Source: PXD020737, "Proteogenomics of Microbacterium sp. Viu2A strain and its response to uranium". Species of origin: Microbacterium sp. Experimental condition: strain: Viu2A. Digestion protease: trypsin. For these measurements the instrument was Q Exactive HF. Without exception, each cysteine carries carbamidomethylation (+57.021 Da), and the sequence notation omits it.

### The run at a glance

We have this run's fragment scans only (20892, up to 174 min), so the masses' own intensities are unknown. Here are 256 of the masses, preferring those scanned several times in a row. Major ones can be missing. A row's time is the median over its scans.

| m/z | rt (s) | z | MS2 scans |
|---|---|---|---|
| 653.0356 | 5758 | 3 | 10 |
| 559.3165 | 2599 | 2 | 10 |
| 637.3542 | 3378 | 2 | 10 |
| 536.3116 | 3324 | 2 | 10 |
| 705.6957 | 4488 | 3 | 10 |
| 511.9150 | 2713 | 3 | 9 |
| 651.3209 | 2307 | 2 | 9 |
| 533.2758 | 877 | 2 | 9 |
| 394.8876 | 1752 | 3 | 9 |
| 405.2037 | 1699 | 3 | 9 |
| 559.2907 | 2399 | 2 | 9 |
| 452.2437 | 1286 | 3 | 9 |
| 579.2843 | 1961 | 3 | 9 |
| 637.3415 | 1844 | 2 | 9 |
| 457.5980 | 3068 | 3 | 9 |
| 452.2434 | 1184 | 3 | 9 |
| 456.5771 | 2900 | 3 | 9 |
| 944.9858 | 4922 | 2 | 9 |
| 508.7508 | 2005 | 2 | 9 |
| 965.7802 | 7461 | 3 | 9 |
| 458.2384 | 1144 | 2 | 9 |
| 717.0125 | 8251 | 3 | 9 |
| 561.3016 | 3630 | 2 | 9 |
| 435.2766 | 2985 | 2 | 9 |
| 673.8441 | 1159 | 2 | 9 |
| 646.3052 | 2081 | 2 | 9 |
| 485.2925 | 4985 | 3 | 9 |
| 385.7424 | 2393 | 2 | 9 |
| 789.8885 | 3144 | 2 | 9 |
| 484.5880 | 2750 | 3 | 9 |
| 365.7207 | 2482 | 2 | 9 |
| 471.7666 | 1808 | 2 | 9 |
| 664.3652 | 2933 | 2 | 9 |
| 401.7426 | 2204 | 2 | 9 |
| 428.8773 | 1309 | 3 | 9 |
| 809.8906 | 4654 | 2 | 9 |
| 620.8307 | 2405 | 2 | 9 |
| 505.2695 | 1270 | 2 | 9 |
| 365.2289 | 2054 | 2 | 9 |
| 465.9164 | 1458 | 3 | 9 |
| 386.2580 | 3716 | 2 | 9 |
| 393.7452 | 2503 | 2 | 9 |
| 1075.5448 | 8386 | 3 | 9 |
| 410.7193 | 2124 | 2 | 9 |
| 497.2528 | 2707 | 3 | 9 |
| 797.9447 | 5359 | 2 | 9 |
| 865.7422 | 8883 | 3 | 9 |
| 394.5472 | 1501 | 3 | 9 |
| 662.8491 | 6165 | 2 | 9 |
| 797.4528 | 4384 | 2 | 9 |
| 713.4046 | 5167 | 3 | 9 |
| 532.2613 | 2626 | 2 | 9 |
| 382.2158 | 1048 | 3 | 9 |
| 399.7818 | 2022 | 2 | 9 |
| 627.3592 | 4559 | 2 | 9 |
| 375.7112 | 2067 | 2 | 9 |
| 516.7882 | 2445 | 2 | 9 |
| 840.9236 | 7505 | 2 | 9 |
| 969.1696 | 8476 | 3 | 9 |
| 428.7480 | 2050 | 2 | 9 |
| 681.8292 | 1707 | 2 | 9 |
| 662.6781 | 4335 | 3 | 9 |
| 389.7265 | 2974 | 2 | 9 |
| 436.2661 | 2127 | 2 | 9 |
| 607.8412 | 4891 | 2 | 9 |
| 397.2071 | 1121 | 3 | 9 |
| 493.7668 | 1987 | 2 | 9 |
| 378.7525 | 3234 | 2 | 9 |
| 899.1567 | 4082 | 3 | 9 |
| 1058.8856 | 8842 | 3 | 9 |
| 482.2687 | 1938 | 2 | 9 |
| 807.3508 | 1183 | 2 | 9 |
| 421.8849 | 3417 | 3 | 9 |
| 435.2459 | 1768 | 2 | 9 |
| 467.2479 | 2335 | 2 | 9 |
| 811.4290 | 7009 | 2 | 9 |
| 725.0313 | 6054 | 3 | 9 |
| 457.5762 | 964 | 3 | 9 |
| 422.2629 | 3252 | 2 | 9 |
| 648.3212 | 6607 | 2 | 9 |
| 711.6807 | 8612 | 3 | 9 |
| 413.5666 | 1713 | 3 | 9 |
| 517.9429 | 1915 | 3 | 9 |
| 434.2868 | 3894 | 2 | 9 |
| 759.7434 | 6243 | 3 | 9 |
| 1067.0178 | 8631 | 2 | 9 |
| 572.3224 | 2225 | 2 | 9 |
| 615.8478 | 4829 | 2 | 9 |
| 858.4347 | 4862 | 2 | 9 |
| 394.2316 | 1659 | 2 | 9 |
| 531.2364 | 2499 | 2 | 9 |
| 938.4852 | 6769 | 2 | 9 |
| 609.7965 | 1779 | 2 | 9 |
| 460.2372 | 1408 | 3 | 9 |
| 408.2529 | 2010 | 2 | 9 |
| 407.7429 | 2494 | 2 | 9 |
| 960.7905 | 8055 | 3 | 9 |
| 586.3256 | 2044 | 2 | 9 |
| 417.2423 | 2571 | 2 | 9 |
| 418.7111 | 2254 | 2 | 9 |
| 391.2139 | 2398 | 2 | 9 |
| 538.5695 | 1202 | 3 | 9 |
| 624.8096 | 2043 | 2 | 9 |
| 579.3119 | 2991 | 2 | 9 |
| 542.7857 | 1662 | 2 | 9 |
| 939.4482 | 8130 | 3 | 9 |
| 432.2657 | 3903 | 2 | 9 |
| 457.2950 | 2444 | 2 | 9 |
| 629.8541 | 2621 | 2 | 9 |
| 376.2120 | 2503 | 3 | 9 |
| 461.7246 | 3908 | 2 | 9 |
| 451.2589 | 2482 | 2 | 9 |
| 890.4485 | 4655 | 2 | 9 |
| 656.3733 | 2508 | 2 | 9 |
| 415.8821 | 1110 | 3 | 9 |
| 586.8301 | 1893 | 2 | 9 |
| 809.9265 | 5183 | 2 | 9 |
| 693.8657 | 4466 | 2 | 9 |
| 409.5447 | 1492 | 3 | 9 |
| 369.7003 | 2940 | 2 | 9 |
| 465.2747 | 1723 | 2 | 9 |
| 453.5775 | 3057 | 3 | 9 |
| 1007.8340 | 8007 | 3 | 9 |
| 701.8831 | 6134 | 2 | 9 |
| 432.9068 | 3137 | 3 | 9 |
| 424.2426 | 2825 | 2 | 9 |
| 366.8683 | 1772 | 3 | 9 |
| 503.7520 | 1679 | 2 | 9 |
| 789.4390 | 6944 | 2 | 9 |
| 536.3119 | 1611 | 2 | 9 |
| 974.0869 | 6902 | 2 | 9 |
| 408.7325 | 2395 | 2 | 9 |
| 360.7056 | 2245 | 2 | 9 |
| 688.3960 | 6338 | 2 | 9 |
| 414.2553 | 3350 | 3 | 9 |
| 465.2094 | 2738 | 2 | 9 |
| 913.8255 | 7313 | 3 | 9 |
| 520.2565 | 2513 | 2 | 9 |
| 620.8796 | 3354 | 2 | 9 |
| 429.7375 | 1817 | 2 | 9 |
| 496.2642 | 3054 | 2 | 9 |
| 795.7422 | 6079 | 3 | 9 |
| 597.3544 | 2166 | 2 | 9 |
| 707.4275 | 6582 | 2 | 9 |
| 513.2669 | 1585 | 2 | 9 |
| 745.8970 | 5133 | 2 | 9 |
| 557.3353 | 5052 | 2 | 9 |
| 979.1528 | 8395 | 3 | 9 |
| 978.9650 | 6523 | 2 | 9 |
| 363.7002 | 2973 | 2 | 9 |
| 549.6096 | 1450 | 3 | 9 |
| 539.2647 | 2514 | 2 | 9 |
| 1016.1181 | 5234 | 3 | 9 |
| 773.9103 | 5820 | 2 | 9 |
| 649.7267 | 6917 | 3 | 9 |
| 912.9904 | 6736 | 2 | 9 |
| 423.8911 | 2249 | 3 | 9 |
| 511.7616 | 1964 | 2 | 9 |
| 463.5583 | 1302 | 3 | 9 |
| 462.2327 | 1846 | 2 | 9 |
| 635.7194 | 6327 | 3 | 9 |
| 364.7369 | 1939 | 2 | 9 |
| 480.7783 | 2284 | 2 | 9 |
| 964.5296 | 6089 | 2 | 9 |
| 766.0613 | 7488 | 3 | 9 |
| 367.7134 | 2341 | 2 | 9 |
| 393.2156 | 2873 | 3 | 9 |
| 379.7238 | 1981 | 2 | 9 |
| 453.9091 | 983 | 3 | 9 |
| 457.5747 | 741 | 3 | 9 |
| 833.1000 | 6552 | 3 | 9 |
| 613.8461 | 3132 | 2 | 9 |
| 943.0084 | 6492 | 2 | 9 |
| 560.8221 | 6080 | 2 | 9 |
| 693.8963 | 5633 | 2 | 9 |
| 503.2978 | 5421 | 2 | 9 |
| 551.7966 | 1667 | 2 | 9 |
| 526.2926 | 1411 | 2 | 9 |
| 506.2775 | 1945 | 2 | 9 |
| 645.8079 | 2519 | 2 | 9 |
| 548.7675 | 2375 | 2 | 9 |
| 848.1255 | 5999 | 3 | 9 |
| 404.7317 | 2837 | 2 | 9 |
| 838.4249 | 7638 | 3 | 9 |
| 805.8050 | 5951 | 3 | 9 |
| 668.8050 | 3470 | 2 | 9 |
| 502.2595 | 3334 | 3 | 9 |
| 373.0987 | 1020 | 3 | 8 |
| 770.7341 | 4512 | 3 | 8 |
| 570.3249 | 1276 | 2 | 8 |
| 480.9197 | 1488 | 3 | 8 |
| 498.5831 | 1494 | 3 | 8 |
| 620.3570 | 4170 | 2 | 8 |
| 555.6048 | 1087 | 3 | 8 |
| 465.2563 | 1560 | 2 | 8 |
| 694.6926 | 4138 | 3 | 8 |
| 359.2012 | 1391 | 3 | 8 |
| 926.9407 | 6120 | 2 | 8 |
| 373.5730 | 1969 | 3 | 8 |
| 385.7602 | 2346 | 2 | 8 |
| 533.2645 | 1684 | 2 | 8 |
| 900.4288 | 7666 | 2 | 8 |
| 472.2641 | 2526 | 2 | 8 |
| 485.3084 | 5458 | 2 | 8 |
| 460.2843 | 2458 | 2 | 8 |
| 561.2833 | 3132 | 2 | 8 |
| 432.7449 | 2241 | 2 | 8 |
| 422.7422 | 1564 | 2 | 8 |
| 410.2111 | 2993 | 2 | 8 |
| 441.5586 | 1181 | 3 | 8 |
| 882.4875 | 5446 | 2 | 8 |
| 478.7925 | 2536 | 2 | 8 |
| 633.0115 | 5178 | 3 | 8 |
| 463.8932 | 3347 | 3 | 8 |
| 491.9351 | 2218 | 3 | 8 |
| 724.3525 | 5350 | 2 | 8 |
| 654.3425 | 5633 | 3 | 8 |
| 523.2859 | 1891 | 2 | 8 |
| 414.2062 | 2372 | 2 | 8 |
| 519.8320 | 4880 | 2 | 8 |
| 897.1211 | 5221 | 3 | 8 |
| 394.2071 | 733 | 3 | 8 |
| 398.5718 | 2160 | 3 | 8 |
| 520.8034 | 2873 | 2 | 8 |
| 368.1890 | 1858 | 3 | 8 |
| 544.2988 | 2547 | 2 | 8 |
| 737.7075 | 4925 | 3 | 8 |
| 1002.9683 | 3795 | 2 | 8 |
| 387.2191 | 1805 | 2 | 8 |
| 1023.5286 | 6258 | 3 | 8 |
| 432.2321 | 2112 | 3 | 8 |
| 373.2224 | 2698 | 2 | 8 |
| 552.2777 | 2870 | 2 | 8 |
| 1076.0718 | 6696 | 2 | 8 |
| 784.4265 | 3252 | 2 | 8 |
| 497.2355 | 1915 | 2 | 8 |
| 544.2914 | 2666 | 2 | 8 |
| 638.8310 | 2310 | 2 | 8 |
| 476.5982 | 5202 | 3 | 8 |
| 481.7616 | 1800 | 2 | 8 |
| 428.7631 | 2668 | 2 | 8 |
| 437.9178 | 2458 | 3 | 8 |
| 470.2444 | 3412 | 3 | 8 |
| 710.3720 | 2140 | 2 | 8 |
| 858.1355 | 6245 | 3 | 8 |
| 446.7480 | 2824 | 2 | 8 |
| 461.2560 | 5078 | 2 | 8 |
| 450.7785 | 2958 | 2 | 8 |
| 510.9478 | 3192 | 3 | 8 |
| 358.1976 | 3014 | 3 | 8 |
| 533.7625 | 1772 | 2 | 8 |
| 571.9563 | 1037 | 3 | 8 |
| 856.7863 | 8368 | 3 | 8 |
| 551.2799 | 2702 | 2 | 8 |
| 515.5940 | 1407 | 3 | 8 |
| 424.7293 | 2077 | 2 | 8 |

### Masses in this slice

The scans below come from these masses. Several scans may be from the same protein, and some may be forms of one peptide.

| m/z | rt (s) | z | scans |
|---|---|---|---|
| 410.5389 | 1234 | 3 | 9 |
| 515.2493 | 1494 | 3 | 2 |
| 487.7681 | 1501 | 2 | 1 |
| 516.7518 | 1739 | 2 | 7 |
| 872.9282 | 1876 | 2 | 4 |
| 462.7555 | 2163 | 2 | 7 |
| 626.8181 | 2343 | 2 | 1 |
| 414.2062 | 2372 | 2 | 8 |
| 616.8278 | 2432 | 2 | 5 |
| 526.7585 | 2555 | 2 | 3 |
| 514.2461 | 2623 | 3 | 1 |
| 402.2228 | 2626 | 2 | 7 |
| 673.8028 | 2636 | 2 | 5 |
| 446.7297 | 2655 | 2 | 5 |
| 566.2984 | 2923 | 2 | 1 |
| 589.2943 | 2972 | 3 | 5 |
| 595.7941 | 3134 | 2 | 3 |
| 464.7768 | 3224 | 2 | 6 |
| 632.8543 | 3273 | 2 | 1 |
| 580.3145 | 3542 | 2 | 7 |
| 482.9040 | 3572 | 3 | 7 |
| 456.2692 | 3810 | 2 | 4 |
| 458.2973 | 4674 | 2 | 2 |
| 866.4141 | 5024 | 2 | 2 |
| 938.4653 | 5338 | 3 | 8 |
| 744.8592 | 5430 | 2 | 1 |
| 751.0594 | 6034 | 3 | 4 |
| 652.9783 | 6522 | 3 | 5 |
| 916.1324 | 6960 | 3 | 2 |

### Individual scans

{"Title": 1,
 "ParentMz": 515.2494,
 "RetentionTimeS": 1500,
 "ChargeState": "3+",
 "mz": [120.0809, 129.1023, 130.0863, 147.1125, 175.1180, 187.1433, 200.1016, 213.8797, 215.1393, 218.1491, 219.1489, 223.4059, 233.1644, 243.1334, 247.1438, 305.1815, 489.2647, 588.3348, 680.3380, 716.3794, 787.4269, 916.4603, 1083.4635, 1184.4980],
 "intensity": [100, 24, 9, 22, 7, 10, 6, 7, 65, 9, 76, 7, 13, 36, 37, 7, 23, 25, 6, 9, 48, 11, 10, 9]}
Top hit: VFLTGDACHTHSAK - 99%
From: 3-hydroxybenzoate 4-monooxygenase (F6W70_14600, A0AAD3ZYF2, Microbacterium maritypicum)
Interpreted peaks: 120.0809 Imm-F, 129.1023 y1-H2O, 130.0863 y1-NH3, 147.1125 y1, 187.1433 int(LT-CO), 215.1393 int(LT), 218.1491 y2, 219.1489 a2, 247.1438 b2, 305.1815 y3, 1083.4635 y10, 1184.4980 y11

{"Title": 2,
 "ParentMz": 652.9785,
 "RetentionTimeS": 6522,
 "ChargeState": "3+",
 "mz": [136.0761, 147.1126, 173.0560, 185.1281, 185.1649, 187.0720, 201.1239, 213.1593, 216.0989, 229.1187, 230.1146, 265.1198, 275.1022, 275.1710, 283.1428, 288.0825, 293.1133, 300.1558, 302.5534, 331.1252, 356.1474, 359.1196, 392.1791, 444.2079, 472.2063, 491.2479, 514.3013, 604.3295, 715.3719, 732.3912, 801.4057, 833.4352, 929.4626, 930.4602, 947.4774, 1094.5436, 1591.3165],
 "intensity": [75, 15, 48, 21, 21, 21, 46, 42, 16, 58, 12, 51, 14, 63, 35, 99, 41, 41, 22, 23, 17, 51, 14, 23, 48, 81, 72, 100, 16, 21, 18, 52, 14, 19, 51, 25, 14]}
Top hit: GDDALVEYFNTQLTDGAK - 99%
From: ABC transporter substrate-binding protein (F6W70_15615, A0A4Y4B383, Microbacterium maritypicum)
Interpreted peaks: 136.0761 Imm-Y, 147.1126 y1, 173.0560 b2, 185.1281 int(AL), 185.1649 int(LV-CO), 187.0720 int(DA), 201.1239 y2-NH3, 213.1593 int(LV), 216.0989 int(NT), 229.1187 int(VE), 230.1146 int(TQ), 265.1198 int(EY-CO), 275.1022 int(EY-H2O), 275.1710 y3, 288.0825 b3, 293.1133 int(EY), 300.1558 int(DAL), 331.1252 a4, 359.1196 b4, 392.1791 int(VEY), 444.2079 a5, 472.2063 b5, 491.2479 y5, 604.3295 y6, 732.3912 y7, 833.4352 y8, 929.4626 y9-H2O, 930.4602 y9-NH3, 947.4774 y9, 1094.5436 y10

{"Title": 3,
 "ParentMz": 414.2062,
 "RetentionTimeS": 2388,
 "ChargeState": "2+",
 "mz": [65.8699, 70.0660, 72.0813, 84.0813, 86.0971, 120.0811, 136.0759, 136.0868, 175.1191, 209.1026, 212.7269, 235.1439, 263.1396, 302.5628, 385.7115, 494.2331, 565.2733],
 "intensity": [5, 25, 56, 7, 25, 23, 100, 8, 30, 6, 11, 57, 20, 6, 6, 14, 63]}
Top hit: VYAFGDR - 98%
From: 3-hydroxybenzoate 4-monooxygenase (F6W70_14600, A0AAD3ZYF2, Microbacterium maritypicum)
Interpreted peaks: 72.0813 Imm-V, 120.0811 Imm-F, 136.0759 Imm-Y, 175.1191 y1, 235.1439 a2, 263.1396 b2, 494.2331 y4, 565.2733 y5

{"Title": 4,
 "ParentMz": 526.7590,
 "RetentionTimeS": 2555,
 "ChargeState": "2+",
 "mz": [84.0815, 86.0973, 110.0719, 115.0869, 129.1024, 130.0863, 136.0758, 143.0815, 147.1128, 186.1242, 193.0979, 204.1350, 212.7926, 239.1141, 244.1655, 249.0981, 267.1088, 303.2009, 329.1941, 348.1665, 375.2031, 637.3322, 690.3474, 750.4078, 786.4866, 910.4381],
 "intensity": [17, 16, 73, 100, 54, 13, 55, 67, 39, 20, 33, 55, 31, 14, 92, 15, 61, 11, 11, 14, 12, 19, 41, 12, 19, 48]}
Top hit: AAGYDTVMPK - 99%
From: Amidinotransferase (F6W70_01740, A0A4Y4BAQ2, Microbacterium maritypicum)
Interpreted peaks: 84.0815 Imm-K-NH3, 115.0869 a2, 129.1024 y1-H2O, 130.0863 y1-NH3, 136.0758 Imm-Y, 143.0815 b2, 147.1128 y1, 244.1655 y2, 375.2031 y3, 690.3474 y6, 910.4381 y8

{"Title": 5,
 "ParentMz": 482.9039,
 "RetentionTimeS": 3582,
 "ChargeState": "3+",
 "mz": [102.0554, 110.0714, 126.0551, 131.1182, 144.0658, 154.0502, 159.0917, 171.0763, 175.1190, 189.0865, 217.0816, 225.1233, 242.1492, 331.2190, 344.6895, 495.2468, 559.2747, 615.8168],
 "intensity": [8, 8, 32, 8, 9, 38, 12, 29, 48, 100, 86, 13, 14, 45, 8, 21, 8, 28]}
Top hit: SELQWDEIDRR - 99%
From: Transketolase (F6W70_09390, A0AAD4A0F8, Microbacterium maritypicum)
Interpreted peaks: 102.0554 Imm-E, 159.0917 Imm-W, 175.1190 y1, 189.0865 a2, 217.0816 b2, 242.1492 int(LQ), 331.2190 y2, 344.6895 y5²⁺, 495.2468 y7²⁺, 559.2747 y8²⁺, 615.8168 y9²⁺

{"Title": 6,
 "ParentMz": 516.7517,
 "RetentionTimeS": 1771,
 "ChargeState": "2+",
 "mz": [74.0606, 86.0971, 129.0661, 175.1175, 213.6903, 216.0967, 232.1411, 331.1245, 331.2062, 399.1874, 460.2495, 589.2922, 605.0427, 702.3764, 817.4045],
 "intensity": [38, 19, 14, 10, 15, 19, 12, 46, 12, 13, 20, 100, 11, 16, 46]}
Top hit: TNDIEEVGR - 99%
From: Alanine--tRNA ligase (alaS, A0A4Y4BA70, Microbacterium maritypicum)
Interpreted peaks: 74.0606 a1, 86.0971 Imm-L/I, 175.1175 y1, 216.0967 b2, 232.1411 y2, 331.1245 b3, 331.2062 y3, 460.2495 y4, 589.2922 y5, 702.3764 y6, 817.4045 y7

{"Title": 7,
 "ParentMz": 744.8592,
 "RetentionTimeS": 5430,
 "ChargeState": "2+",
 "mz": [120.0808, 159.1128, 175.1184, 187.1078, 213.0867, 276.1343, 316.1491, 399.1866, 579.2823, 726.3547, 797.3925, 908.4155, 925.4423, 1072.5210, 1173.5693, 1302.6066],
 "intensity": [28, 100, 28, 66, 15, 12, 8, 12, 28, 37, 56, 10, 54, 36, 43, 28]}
Top hit: SVETFQAFGFAER - 99%
From: 3-hydroxybenzoate 4-monooxygenase (F6W70_14600, A0AAD3ZYF2, Microbacterium maritypicum)
Interpreted peaks: 120.0808 Imm-F, 159.1128 a2, 175.1184 y1, 187.1078 b2, 276.1343 int(FQ), 316.1491 b3, 399.1866 b4-H2O, 579.2823 y5, 726.3547 y6, 797.3925 y7, 908.4155 y8-NH3, 925.4423 y8, 1072.5210 y9, 1173.5693 y10, 1302.6066 y11

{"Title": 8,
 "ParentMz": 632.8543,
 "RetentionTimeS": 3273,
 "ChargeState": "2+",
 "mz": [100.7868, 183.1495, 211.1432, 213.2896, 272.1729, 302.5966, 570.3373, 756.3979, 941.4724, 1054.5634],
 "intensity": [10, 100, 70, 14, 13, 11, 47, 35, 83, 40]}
Top hit: LPLGQADGIQPR - 90%
From: 3-hydroxybenzoate 4-monooxygenase (F6W70_14600, A0AAD3ZYF2, Microbacterium maritypicum)
Interpreted peaks: 183.1495 a2, 211.1432 b2, 272.1729 y2, 570.3373 y5, 756.3979 y7, 941.4724 y9, 1054.5634 y10

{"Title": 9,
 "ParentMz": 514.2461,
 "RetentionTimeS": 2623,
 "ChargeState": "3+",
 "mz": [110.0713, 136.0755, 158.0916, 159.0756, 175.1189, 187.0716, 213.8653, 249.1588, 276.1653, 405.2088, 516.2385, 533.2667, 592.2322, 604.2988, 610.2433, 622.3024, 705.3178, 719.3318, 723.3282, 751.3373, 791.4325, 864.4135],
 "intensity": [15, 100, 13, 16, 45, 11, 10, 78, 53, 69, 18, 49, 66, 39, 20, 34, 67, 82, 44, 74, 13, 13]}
Top hit: ELDHDLVDAQETR - 99%
From: DNA topoisomerase 1 (topA_1, A0A4Y4B4J7, Microbacterium maritypicum)
Interpreted peaks: 110.0713 Imm-H, 158.0916 y1-NH3, 159.0756 int(DA-CO), 175.1189 y1, 187.0716 int(DA), 276.1653 y2, 405.2088 y3, 516.2385 y4-NH3, 533.2667 y4, 592.2322 b5-H2O, 604.2988 y5, 610.2433 b5, 705.3178 b6-H2O, 719.3318 y6, 723.3282 b6

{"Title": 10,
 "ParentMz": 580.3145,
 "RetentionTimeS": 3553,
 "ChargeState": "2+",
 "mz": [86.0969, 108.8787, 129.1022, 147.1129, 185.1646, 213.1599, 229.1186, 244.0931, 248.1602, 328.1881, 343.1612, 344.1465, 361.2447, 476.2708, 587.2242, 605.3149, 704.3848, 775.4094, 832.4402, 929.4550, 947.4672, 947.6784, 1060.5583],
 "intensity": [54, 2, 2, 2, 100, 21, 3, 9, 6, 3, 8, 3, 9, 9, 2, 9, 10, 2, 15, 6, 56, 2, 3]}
Top hit: VIDGAVEDLTK - 99%
From: 50S ribosomal protein L5 (rplE, A0ACD4B3S2, Microbacterium maritypicum)
Interpreted peaks: 86.0969 Imm-L/I, 129.1022 y1-H2O, 147.1129 y1, 185.1646 a2, 213.1599 b2, 229.1186 int(ID), 244.0931 int(DGA), 248.1602 y2, 328.1881 b3, 343.1612 int(DGAV), 344.1465 int(VED), 361.2447 y3, 476.2708 y4, 605.3149 y5, 704.3848 y6, 832.4402 y8, 929.4550 y9-H2O, 947.4672 y9, 1060.5583 y10

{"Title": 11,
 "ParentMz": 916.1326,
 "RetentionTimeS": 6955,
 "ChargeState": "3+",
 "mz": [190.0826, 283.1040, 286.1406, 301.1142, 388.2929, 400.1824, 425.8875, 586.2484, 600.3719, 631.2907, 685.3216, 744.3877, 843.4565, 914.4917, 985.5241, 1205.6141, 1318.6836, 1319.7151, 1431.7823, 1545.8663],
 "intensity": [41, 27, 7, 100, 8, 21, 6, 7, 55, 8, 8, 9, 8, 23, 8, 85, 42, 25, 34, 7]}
Top hit: N[Deamidated]GQVDAVTTDEAILIGYAAQDPDKLK - 85%; or something else - 15%
From: ABC transporter substrate-binding protein (F6W70_15615, A0A4Y4B383, Microbacterium maritypicum)
Interpreted peaks: 283.1040 b3-H2O, 286.1406 int(VDA), 301.1142 b3, 388.2929 y3, 400.1824 b4, 586.2484 b6, 600.3719 y5, 685.3216 b7, 843.4565 y7, 914.4917 y8, 985.5241 y9, 1205.6141 y11, 1431.7823 y13

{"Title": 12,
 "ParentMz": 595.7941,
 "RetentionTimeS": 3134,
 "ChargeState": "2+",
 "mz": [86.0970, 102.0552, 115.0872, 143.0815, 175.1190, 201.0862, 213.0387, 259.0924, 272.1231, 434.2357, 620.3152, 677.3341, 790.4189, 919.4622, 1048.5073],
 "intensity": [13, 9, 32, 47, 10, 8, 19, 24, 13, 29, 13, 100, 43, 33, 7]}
Top hit: AAEELGWTASR - 99%
From: UDP-glucose 4-epimerase (galE, A0AAJ5SHB1, Microbacterium maritypicum)
Interpreted peaks: 86.0970 Imm-L/I, 102.0552 Imm-E, 115.0872 a2, 143.0815 b2, 175.1190 y1, 201.0862 int(AE), 259.0924 int(EE), 272.1231 b3, 434.2357 y4, 620.3152 y5, 677.3341 y6, 790.4189 y7, 919.4622 y8, 1048.5073 y9

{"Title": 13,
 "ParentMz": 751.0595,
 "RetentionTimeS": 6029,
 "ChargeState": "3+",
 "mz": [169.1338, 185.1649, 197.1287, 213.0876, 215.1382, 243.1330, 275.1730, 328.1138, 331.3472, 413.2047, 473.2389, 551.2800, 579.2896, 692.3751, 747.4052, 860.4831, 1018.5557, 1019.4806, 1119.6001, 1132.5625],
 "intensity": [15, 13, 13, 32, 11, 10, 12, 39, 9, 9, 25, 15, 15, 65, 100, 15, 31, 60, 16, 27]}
Top hit: LEAHQLPDDITSALPVFEAGK - 99%
From: Transketolase (F6W70_09390, A0AAD4A0F8, Microbacterium maritypicum)
Interpreted peaks: 169.1338 int(PV-CO), 197.1287 int(PV), 213.0876 int(PD), 215.1382 a2, 243.1330 b2, 275.1730 y3, 328.1138 int(PDD), 473.2389 int(PVFE), 551.2800 y5, 579.2896 b5, 692.3751 b6, 747.4052 y7, 860.4831 y8, 1018.5557 y10, 1019.4806 b9, 1119.6001 y11, 1132.5625 b10

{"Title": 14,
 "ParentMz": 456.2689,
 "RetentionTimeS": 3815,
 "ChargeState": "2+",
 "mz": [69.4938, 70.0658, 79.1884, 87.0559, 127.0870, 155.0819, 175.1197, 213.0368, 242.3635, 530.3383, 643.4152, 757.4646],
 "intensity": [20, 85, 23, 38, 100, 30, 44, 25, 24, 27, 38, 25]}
Top hit: GPNIELLR - 50%; or GPNLELLR - 50%
Mass alone cannot separate the I and L versions.
From: 1-(5-phosphoribosyl)-5-[(5-phosphoribosylamino)methylideneamino] imidazole-4-carboxamide isomerase (hisA, A0A4Y4B3E9, Microbacterium maritypicum)
Interpreted peaks for the leading candidate: 70.0658 Imm-P, 87.0559 Imm-N, 127.0870 a2, 155.0819 b2, 175.1197 y1, 530.3383 y4, 643.4152 y5, 757.4646 y6

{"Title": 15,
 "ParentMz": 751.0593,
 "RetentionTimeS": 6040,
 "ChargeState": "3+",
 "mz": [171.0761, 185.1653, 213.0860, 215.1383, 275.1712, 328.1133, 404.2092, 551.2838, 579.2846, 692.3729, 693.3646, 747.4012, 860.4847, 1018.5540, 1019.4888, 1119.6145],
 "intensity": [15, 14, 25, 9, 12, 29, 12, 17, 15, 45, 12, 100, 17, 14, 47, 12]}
Same precursor as scan 13 and at about the same time. Shared peaks include that scan's b6, b9, y3, y5, y7, y8, y10 and y11.
Top hit: LEAHQLPDDITSALPVFEAGK - 99%
From: Transketolase (F6W70_09390, A0AAD4A0F8, Microbacterium maritypicum)
Interpreted peaks: 213.0860 int(PD), 215.1383 a2, 275.1712 y3, 328.1133 int(PDD), 404.2092 y4, 551.2838 y5, 579.2846 b5, 692.3729 b6, 747.4012 y7, 860.4847 y8, 1018.5540 y10, 1019.4888 b9, 1119.6145 y11

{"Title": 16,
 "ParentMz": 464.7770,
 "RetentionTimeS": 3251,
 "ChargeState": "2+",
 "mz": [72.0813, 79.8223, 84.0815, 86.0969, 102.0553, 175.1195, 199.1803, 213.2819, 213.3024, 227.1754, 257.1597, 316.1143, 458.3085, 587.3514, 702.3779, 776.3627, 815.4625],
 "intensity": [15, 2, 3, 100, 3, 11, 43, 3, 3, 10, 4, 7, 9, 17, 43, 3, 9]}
Top hit: ILDEAIVR - 99%
From: Inorganic diphosphatase (NMQ05_02830, A0ACD4B822, Microbacterium maritypicum)
Interpreted peaks: 72.0813 Imm-V, 86.0969 Imm-L/I, 102.0553 Imm-E, 175.1195 y1, 199.1803 a2, 227.1754 b2, 257.1597 y2-NH3, 316.1143 int(DEA), 458.3085 y4, 587.3514 y5, 702.3779 y6, 815.4625 y7

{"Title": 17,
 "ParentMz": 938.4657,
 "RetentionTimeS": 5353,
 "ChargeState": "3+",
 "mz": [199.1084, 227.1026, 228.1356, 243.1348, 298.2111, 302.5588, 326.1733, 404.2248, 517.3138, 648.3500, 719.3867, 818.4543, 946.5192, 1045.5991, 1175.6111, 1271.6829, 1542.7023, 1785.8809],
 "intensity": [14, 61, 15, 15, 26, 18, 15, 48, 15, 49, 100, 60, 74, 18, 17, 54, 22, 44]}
Top hit: AIIEEYATHPGDTGSPEVQVAMLTQR - 90%
From: 30S ribosomal protein S15 (rpsO, A0ACD4B244, Microbacterium maritypicum)
Interpreted peaks: 199.1084 int(PE-CO), 227.1026 int(PE), 228.1356 int(VQ), 243.1348 int(IE), 298.2111 b3, 326.1733 int(PEV), 404.2248 y3, 517.3138 y4, 648.3500 y5, 719.3867 y6, 818.4543 y7, 946.5192 y8, 1045.5991 y9, 1271.6829 y11, 1542.7023 b15, 1785.8809 y17

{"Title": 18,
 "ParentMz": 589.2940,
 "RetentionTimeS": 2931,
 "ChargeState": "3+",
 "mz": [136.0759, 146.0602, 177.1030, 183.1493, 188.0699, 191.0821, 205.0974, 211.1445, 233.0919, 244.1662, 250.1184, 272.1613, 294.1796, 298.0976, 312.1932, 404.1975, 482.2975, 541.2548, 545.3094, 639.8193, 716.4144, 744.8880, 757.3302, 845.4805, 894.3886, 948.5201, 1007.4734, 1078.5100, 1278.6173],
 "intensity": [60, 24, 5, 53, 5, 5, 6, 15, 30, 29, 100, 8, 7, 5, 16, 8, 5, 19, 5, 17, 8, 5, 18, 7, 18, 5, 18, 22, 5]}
Top hit: NYPITVALHTDHCPK - 99%
From: Fructose-bisphosphate aldolase (fbaA, A0AAD3X654, Microbacterium maritypicum)
Interpreted peaks: 136.0759 Imm-Y, 183.1493 int(PI-CO), 211.1445 int(PI), 244.1662 y2, 250.1184 a2, 272.1613 int(TVA), 294.1796 int(PIT-H2O), 298.0976 int(HC), 312.1932 int(PIT), 404.1975 y3, 482.2975 int(PITVA), 541.2548 y4, 639.8193 y11²⁺, 744.8880 y13²⁺, 757.3302 y6, 894.3886 y7, 1007.4734 y8, 1078.5100 y9, 1278.6173 y11

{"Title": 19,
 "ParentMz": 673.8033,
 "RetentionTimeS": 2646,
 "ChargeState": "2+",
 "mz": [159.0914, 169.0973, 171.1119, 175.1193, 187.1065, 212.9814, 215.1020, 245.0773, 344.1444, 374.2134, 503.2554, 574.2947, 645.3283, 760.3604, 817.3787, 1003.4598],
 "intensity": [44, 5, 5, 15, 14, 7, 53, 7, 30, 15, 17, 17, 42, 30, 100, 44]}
Top hit: VDEWGDAAEAQR - 99%
From: Inorganic diphosphatase (NMQ05_02830, A0ACD4B822, Microbacterium maritypicum)
Interpreted peaks: 159.0914 Imm-W, 175.1193 y1, 187.1065 a2, 215.1020 b2, 245.0773 int(DE), 344.1444 b3, 374.2134 y3, 503.2554 y4, 574.2947 y5, 645.3283 y6, 760.3604 y7, 817.3787 y8, 1003.4598 y9

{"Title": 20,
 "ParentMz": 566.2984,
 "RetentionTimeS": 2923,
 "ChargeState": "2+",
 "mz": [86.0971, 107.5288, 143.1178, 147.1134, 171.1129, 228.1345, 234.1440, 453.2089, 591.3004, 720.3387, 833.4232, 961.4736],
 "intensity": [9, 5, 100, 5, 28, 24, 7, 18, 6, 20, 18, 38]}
Top hit: AVGALEEDISK - 99%
From: Protein translocase subunit SecA (secA, A0AAJ5V9M0, Microbacterium maritypicum)
Interpreted peaks: 86.0971 Imm-L/I, 143.1178 a2, 147.1134 y1, 171.1129 b2, 228.1345 b3, 234.1440 y2, 591.3004 y5, 720.3387 y6, 833.4232 y7, 961.4736 y9

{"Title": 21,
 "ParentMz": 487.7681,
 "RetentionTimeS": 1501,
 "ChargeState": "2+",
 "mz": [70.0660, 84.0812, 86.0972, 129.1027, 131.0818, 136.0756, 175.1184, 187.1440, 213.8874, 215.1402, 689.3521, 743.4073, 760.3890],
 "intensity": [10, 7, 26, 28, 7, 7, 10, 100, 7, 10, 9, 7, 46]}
Top hit: TLAGETGAVR - 90%
From: Anthranilate phosphoribosyltransferase (trpD, A0AAD3X5Z5, Microbacterium maritypicum)
Interpreted peaks: 86.0972 Imm-L/I, 175.1184 y1, 187.1440 a2, 215.1402 b2, 689.3521 y7, 760.3890 y8

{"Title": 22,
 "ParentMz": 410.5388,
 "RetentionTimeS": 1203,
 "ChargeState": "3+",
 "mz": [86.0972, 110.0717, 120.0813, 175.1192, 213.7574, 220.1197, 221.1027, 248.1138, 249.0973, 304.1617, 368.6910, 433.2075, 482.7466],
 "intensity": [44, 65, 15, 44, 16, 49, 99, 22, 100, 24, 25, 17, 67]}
Top hit: QHVEFREER - 99%
From: 50S ribosomal protein L33 (rpmG, A0ACD4B5S9, Microbacterium maritypicum)
Interpreted peaks: 110.0717 Imm-H, 120.0813 Imm-F, 175.1192 y1, 248.1138 b2-H2O, 249.0973 b2-NH3, 304.1617 y2, 368.6910 y5²⁺, 433.2075 y3, 482.7466 y7²⁺

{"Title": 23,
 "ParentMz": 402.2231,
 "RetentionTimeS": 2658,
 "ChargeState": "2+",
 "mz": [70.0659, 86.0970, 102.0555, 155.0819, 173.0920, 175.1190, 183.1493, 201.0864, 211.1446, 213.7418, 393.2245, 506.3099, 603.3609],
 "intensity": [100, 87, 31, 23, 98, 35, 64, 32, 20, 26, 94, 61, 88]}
Top hit: AEPLFAR - 95%
From: 3-hydroxybenzoate 4-monooxygenase (F6W70_14600, A0AAD3ZYF2, Microbacterium maritypicum)
Interpreted peaks: 70.0659 Imm-P, 86.0970 Imm-L/I, 102.0555 Imm-E, 173.0920 a2, 175.1190 y1, 183.1493 int(PL-CO), 201.0864 b2, 211.1446 int(PL), 393.2245 y3, 506.3099 y4, 603.3609 y5

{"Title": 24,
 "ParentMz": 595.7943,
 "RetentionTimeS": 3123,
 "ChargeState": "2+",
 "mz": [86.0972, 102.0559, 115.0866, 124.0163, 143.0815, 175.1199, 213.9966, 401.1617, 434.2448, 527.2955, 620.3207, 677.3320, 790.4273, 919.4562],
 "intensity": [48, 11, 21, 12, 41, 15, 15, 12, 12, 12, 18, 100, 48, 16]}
The same precursor as scan 12 and at about the same time. Recurring here: that scan's b2, y1, y5, y6, y7 and y8.
Top hit: AAEELGWTASR - 99%
From: UDP-glucose 4-epimerase (galE, A0AAJ5SHB1, Microbacterium maritypicum)
Interpreted peaks: 86.0972 Imm-L/I, 102.0559 Imm-E, 115.0866 a2, 143.0815 b2, 175.1199 y1, 401.1617 b4, 620.3207 y5, 677.3320 y6, 790.4273 y7, 919.4562 y8

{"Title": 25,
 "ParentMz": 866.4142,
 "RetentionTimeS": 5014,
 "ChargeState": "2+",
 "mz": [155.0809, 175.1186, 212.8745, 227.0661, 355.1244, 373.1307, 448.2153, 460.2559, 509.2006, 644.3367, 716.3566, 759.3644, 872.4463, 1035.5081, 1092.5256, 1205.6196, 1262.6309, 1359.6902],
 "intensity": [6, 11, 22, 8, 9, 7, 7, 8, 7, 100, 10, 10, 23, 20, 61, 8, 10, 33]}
Top hit: EDQPGLGYLDPVTGDR - 99%
From: ABC transporter substrate-binding protein (F6W70_15615, A0A4Y4B383, Microbacterium maritypicum)
Interpreted peaks: 155.0809 int(PG), 175.1186 y1, 227.0661 b2-H2O, 355.1244 b3-H2O, 373.1307 b3, 448.2153 y4, 509.2006 b5-H2O, 644.3367 y6, 759.3644 y7, 872.4463 y8, 1035.5081 y9, 1092.5256 y10, 1205.6196 y11, 1262.6309 y12, 1359.6902 y13

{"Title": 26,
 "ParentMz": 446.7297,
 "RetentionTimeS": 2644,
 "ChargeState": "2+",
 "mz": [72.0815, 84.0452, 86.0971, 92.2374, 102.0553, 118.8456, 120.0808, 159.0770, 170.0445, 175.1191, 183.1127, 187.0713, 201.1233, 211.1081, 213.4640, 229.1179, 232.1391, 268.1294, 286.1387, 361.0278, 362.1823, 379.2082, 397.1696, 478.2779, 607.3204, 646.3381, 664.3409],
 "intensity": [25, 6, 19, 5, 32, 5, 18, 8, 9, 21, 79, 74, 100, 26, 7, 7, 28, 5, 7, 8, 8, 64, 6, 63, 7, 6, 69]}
Top hit: EVGEVFGR - 99%
From: Amidinotransferase (F6W70_01740, A0A4Y4BAQ2, Microbacterium maritypicum)
Interpreted peaks: 72.0815 Imm-V, 84.0452 Imm-E-H2O, 102.0553 a1, 120.0808 Imm-F, 159.0770 int(GE-CO), 175.1191 y1, 187.0713 int(GE), 201.1233 a2, 211.1081 b2-H2O, 229.1179 b2, 232.1391 y2, 268.1294 b3-H2O, 286.1387 b3, 362.1823 y3-NH3, 379.2082 y3, 397.1696 b4-H2O, 478.2779 y4, 607.3204 y5, 646.3381 y6-H2O, 664.3409 y6

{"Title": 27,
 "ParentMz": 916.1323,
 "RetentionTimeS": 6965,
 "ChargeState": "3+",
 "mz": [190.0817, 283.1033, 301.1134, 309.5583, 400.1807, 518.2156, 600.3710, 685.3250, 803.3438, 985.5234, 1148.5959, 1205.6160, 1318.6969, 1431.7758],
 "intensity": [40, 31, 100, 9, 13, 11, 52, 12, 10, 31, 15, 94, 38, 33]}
The same precursor as scan 11 and at about the same time. The peaks in common include that scan's b3, b4, b7, y5, y9, y11 and y13.
Top hit: N[Deamidated]GQVDAVTTDEAILIGYAAQDPDKLK - 85%; or something else - 15%
From: ABC transporter substrate-binding protein (F6W70_15615, A0A4Y4B383, Microbacterium maritypicum)
Interpreted peaks: 283.1033 b3-H2O, 301.1134 b3, 400.1807 b4, 600.3710 y5, 685.3250 b7, 985.5234 y9, 1148.5959 y10, 1205.6160 y11, 1318.6969 y12, 1431.7758 y13

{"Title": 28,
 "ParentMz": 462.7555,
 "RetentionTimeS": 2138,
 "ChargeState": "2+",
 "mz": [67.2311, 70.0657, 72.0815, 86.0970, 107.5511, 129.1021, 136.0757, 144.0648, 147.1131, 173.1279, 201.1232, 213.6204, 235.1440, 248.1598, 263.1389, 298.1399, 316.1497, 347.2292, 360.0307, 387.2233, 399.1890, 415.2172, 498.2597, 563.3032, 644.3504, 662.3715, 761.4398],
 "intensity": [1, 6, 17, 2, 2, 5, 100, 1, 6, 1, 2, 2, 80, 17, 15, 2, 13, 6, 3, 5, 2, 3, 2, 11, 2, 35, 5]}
Top hit: YVVTDVTK - 99%
From: 1-(5-phosphoribosyl)-5-[(5-phosphoribosylamino)methylideneamino] imidazole-4-carboxamide isomerase (hisA, A0A4Y4B3E9, Microbacterium maritypicum)
Interpreted peaks: 72.0815 Imm-V, 129.1021 y1-H2O, 136.0757 Imm-Y, 147.1131 y1, 173.1279 int(VT-CO), 201.1232 int(VT), 235.1440 a2, 248.1598 y2, 263.1389 b2, 298.1399 int(VTD-H2O), 316.1497 int(VTD), 347.2292 y3, 415.2172 int(VVTD), 563.3032 y5, 662.3715 y6, 761.4398 y7

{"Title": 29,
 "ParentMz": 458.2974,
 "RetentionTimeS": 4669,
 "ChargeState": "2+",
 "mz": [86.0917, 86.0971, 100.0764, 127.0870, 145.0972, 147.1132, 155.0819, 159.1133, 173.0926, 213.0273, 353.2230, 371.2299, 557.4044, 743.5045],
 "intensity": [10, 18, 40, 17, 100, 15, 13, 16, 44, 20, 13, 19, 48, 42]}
Top hit: ATSVLALIK - 90%
From: UDP-glucose 4-epimerase (galE, A0AAJ5SHB1, Microbacterium maritypicum)
Interpreted peaks: 86.0971 Imm-L/I, 145.0972 a2, 147.1132 y1, 155.0819 b2-H2O, 173.0926 b2, 371.2299 int(SVLA), 557.4044 y5, 743.5045 y7

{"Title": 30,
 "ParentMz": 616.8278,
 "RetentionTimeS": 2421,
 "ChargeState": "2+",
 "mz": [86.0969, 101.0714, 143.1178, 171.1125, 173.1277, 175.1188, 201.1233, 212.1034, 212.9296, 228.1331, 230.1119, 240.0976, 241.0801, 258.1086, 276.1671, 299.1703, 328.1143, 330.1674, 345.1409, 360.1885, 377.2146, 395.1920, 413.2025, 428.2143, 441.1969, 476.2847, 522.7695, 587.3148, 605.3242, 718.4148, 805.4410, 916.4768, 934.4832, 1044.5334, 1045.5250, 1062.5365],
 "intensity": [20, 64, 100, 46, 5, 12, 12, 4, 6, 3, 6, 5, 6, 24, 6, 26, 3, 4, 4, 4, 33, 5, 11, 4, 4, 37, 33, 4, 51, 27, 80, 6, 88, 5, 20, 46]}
Top hit: AVQESLEVTTR - 99%
From: Alanine--tRNA ligase (alaS, A0A4Y4BA70, Microbacterium maritypicum)
Interpreted peaks: 86.0969 Imm-L/I, 101.0714 Imm-Q, 143.1178 a2, 171.1125 b2, 173.1277 int(SL-CO), 175.1188 y1, 201.1233 int(SL), 228.1331 int(VQ), 230.1119 int(QE-CO), 240.0976 int(QE-H2O), 258.1086 int(QE), 276.1671 y2, 299.1703 b3, 330.1674 int(ESL), 345.1409 int(QES), 360.1885 y3-NH3, 377.2146 y3, 428.2143 b4, 476.2847 y4, 522.7695 y9-H2O²⁺, 587.3148 y5-H2O, 605.3242 y5, 718.4148 y6, 805.4410 y7, 916.4768 y8-H2O, 934.4832 y8, 1044.5334 y9-H2O, 1045.5250 y9-NH3, 1062.5365 y9

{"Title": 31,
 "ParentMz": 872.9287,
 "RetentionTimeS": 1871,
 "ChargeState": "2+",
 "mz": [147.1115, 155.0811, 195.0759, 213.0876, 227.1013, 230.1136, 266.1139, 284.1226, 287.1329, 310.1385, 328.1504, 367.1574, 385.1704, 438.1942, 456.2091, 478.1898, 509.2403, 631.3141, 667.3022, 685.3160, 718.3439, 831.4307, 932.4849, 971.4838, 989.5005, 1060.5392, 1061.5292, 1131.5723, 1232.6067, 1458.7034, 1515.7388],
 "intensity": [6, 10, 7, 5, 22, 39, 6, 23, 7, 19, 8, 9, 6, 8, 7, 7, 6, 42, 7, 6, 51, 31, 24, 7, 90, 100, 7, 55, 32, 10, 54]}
Top hit: TQGPETAAGTLSGGNQQK - 99%
From: ABC transporter ATP-binding protein (NMQ05_06235, A0ACD4B9D9, Microbacterium maritypicum)
Interpreted peaks: 147.1115 y1, 155.0811 int(GP), 213.0876 b2-NH3, 227.1013 int(PE), 230.1136 b2, 266.1139 int(GPE-H2O), 284.1226 int(GPE), 287.1329 b3, 310.1385 int(PET-H2O), 328.1504 int(PET), 367.1574 b4-NH3, 385.1704 int(GPET), 631.3141 y6, 667.3022 b7-H2O, 685.3160 b7, 718.3439 y7, 831.4307 y8, 932.4849 y9, 971.4838 y10-H2O, 989.5005 y10, 1060.5392 y11, 1131.5723 y12, 1232.6067 y13, 1458.7034 y15, 1515.7388 y16

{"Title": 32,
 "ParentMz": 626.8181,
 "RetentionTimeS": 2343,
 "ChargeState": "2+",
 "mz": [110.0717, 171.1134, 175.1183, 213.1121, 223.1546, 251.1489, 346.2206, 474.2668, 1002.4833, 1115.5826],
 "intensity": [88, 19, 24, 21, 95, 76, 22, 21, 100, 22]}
Top hit: HILQGDDIADR - 90%
From: Protein translocase subunit SecA (secA, A0AAJ5V9M0, Microbacterium maritypicum)
Interpreted peaks: 110.0717 Imm-H, 175.1183 y1, 223.1546 a2, 251.1489 b2, 346.2206 b3-H2O, 474.2668 y4, 1002.4833 y9

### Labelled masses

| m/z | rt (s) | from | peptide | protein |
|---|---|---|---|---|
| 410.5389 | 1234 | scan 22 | QHVEFREER | rpmG |
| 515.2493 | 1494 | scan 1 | VFLTGDACHTHSAK | 3-hydroxybenzoate 4-monooxygenase (A0AAD3ZYF2) |
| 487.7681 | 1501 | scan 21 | TLAGETGAVR | trpD |
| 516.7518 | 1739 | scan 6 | TNDIEEVGR | alaS |
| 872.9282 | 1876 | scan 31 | TQGPETAAGTLSGGNQQK | ABC transporter ATP-binding protein (A0ACD4B9D9) |
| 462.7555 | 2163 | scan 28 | YVVTDVTK | hisA |
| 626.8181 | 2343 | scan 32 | HILQGDDIADR | secA |
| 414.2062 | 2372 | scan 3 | VYAFGDR | 3-hydroxybenzoate 4-monooxygenase (A0AAD3ZYF2) |
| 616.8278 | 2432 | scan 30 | AVQESLEVTTR | alaS |
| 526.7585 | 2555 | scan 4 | AAGYDTVMPK | Amidinotransferase (A0A4Y4BAQ2) |
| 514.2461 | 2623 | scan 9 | ELDHDLVDAQETR | DNA topoisomerase 1 (A0A4Y4B4J7) |
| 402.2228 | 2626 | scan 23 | AEPLFAR | 3-hydroxybenzoate 4-monooxygenase (A0AAD3ZYF2) |
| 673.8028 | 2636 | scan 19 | VDEWGDAAEAQR | Inorganic diphosphatase (A0ACD4B822) |
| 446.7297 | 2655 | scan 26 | EVGEVFGR | Amidinotransferase (A0A4Y4BAQ2) |
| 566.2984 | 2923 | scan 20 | AVGALEEDISK | secA |
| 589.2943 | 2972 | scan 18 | NYPITVALHTDHCPK | fbaA |
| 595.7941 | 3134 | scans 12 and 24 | AAEELGWTASR | galE |
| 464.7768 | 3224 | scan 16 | ILDEAIVR | Inorganic diphosphatase (A0ACD4B822) |
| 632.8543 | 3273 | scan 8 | LPLGQADGIQPR | 3-hydroxybenzoate 4-monooxygenase (A0AAD3ZYF2) |
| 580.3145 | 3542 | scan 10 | VIDGAVEDLTK | rplE |
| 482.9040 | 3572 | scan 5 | SELQWDEIDRR | Transketolase (A0AAD4A0F8) |
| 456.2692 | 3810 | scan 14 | GPNIELLR (I or L uncertain) | hisA |
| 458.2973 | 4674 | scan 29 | ATSVLALIK | galE |
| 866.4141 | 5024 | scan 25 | EDQPGLGYLDPVTGDR | ABC transporter substrate-binding protein (A0A4Y4B383) |
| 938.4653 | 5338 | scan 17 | AIIEEYATHPGDTGSPEVQVAMLTQR | rpsO |
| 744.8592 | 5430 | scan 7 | SVETFQAFGFAER | 3-hydroxybenzoate 4-monooxygenase (A0AAD3ZYF2) |
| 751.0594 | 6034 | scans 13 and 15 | LEAHQLPDDITSALPVFEAGK | Transketolase (A0AAD4A0F8) |
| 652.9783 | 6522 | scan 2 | GDDALVEYFNTQLTDGAK | ABC transporter substrate-binding protein (A0A4Y4B383) |
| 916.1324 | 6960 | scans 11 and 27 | N[Deamidated]GQVDAVTTDEAILIGYAAQDPDKLK | ABC transporter substrate-binding protein (A0A4Y4B383) |

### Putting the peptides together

- Scans 1, 3, 7, 8 and 23: 5 peptides of 3-hydroxybenzoate 4-monooxygenase (F6W70_14600, A0AAD3ZYF2, Microbacterium maritypicum). These scans cover residues 69-93, 339-352, 492-498 and 510-516 of its 623 residues.
- Scans 2, 11, 25 and 27: 3 peptides of ABC transporter substrate-binding protein (F6W70_15615, A0A4Y4B383, Microbacterium maritypicum). These scans cover residues 77-92, 219-244 and 262-279 of its 305 residues.
- Scans 4 and 26: 2 peptides of Amidinotransferase (F6W70_01740, A0A4Y4BAQ2, Microbacterium maritypicum). These scans cover residues 117-126 and 157-164 of its 292 residues.
- Scans 5, 13 and 15: 2 peptides of Transketolase (F6W70_09390, A0AAD4A0F8, Microbacterium maritypicum). These scans cover residues 2-12 and 345-365 of its 703 residues.
- Scans 6 and 30: 2 peptides of Alanine--tRNA ligase (alaS, A0A4Y4BA70, Microbacterium maritypicum). These scans cover residues 68-76 and 626-636 of its 886 residues.
- Scans 12, 24 and 29: 2 peptides of UDP-glucose 4-epimerase (galE, A0AAJ5SHB1, Microbacterium maritypicum). These scans cover residues 266-274 and 306-316 of its 338 residues.
- Scans 14 and 28: 2 peptides of 1-(5-phosphoribosyl)-5-[(5-phosphoribosylamino)methylideneamino] imidazole-4-carboxamide isomerase (hisA, A0A4Y4B3E9, Microbacterium maritypicum). These scans cover residues 170-177 and 183-190 of its 248 residues.
- Scans 16 and 19: 2 peptides of Inorganic diphosphatase (NMQ05_02830, A0ACD4B822, Microbacterium maritypicum). These scans cover residues 138-157 of its 163 residues.
- Scans 20 and 32: 2 peptides of Protein translocase subunit SecA (secA, A0AAJ5V9M0, Microbacterium maritypicum). These scans cover residues 26-36 and 662-672 of its 933 residues.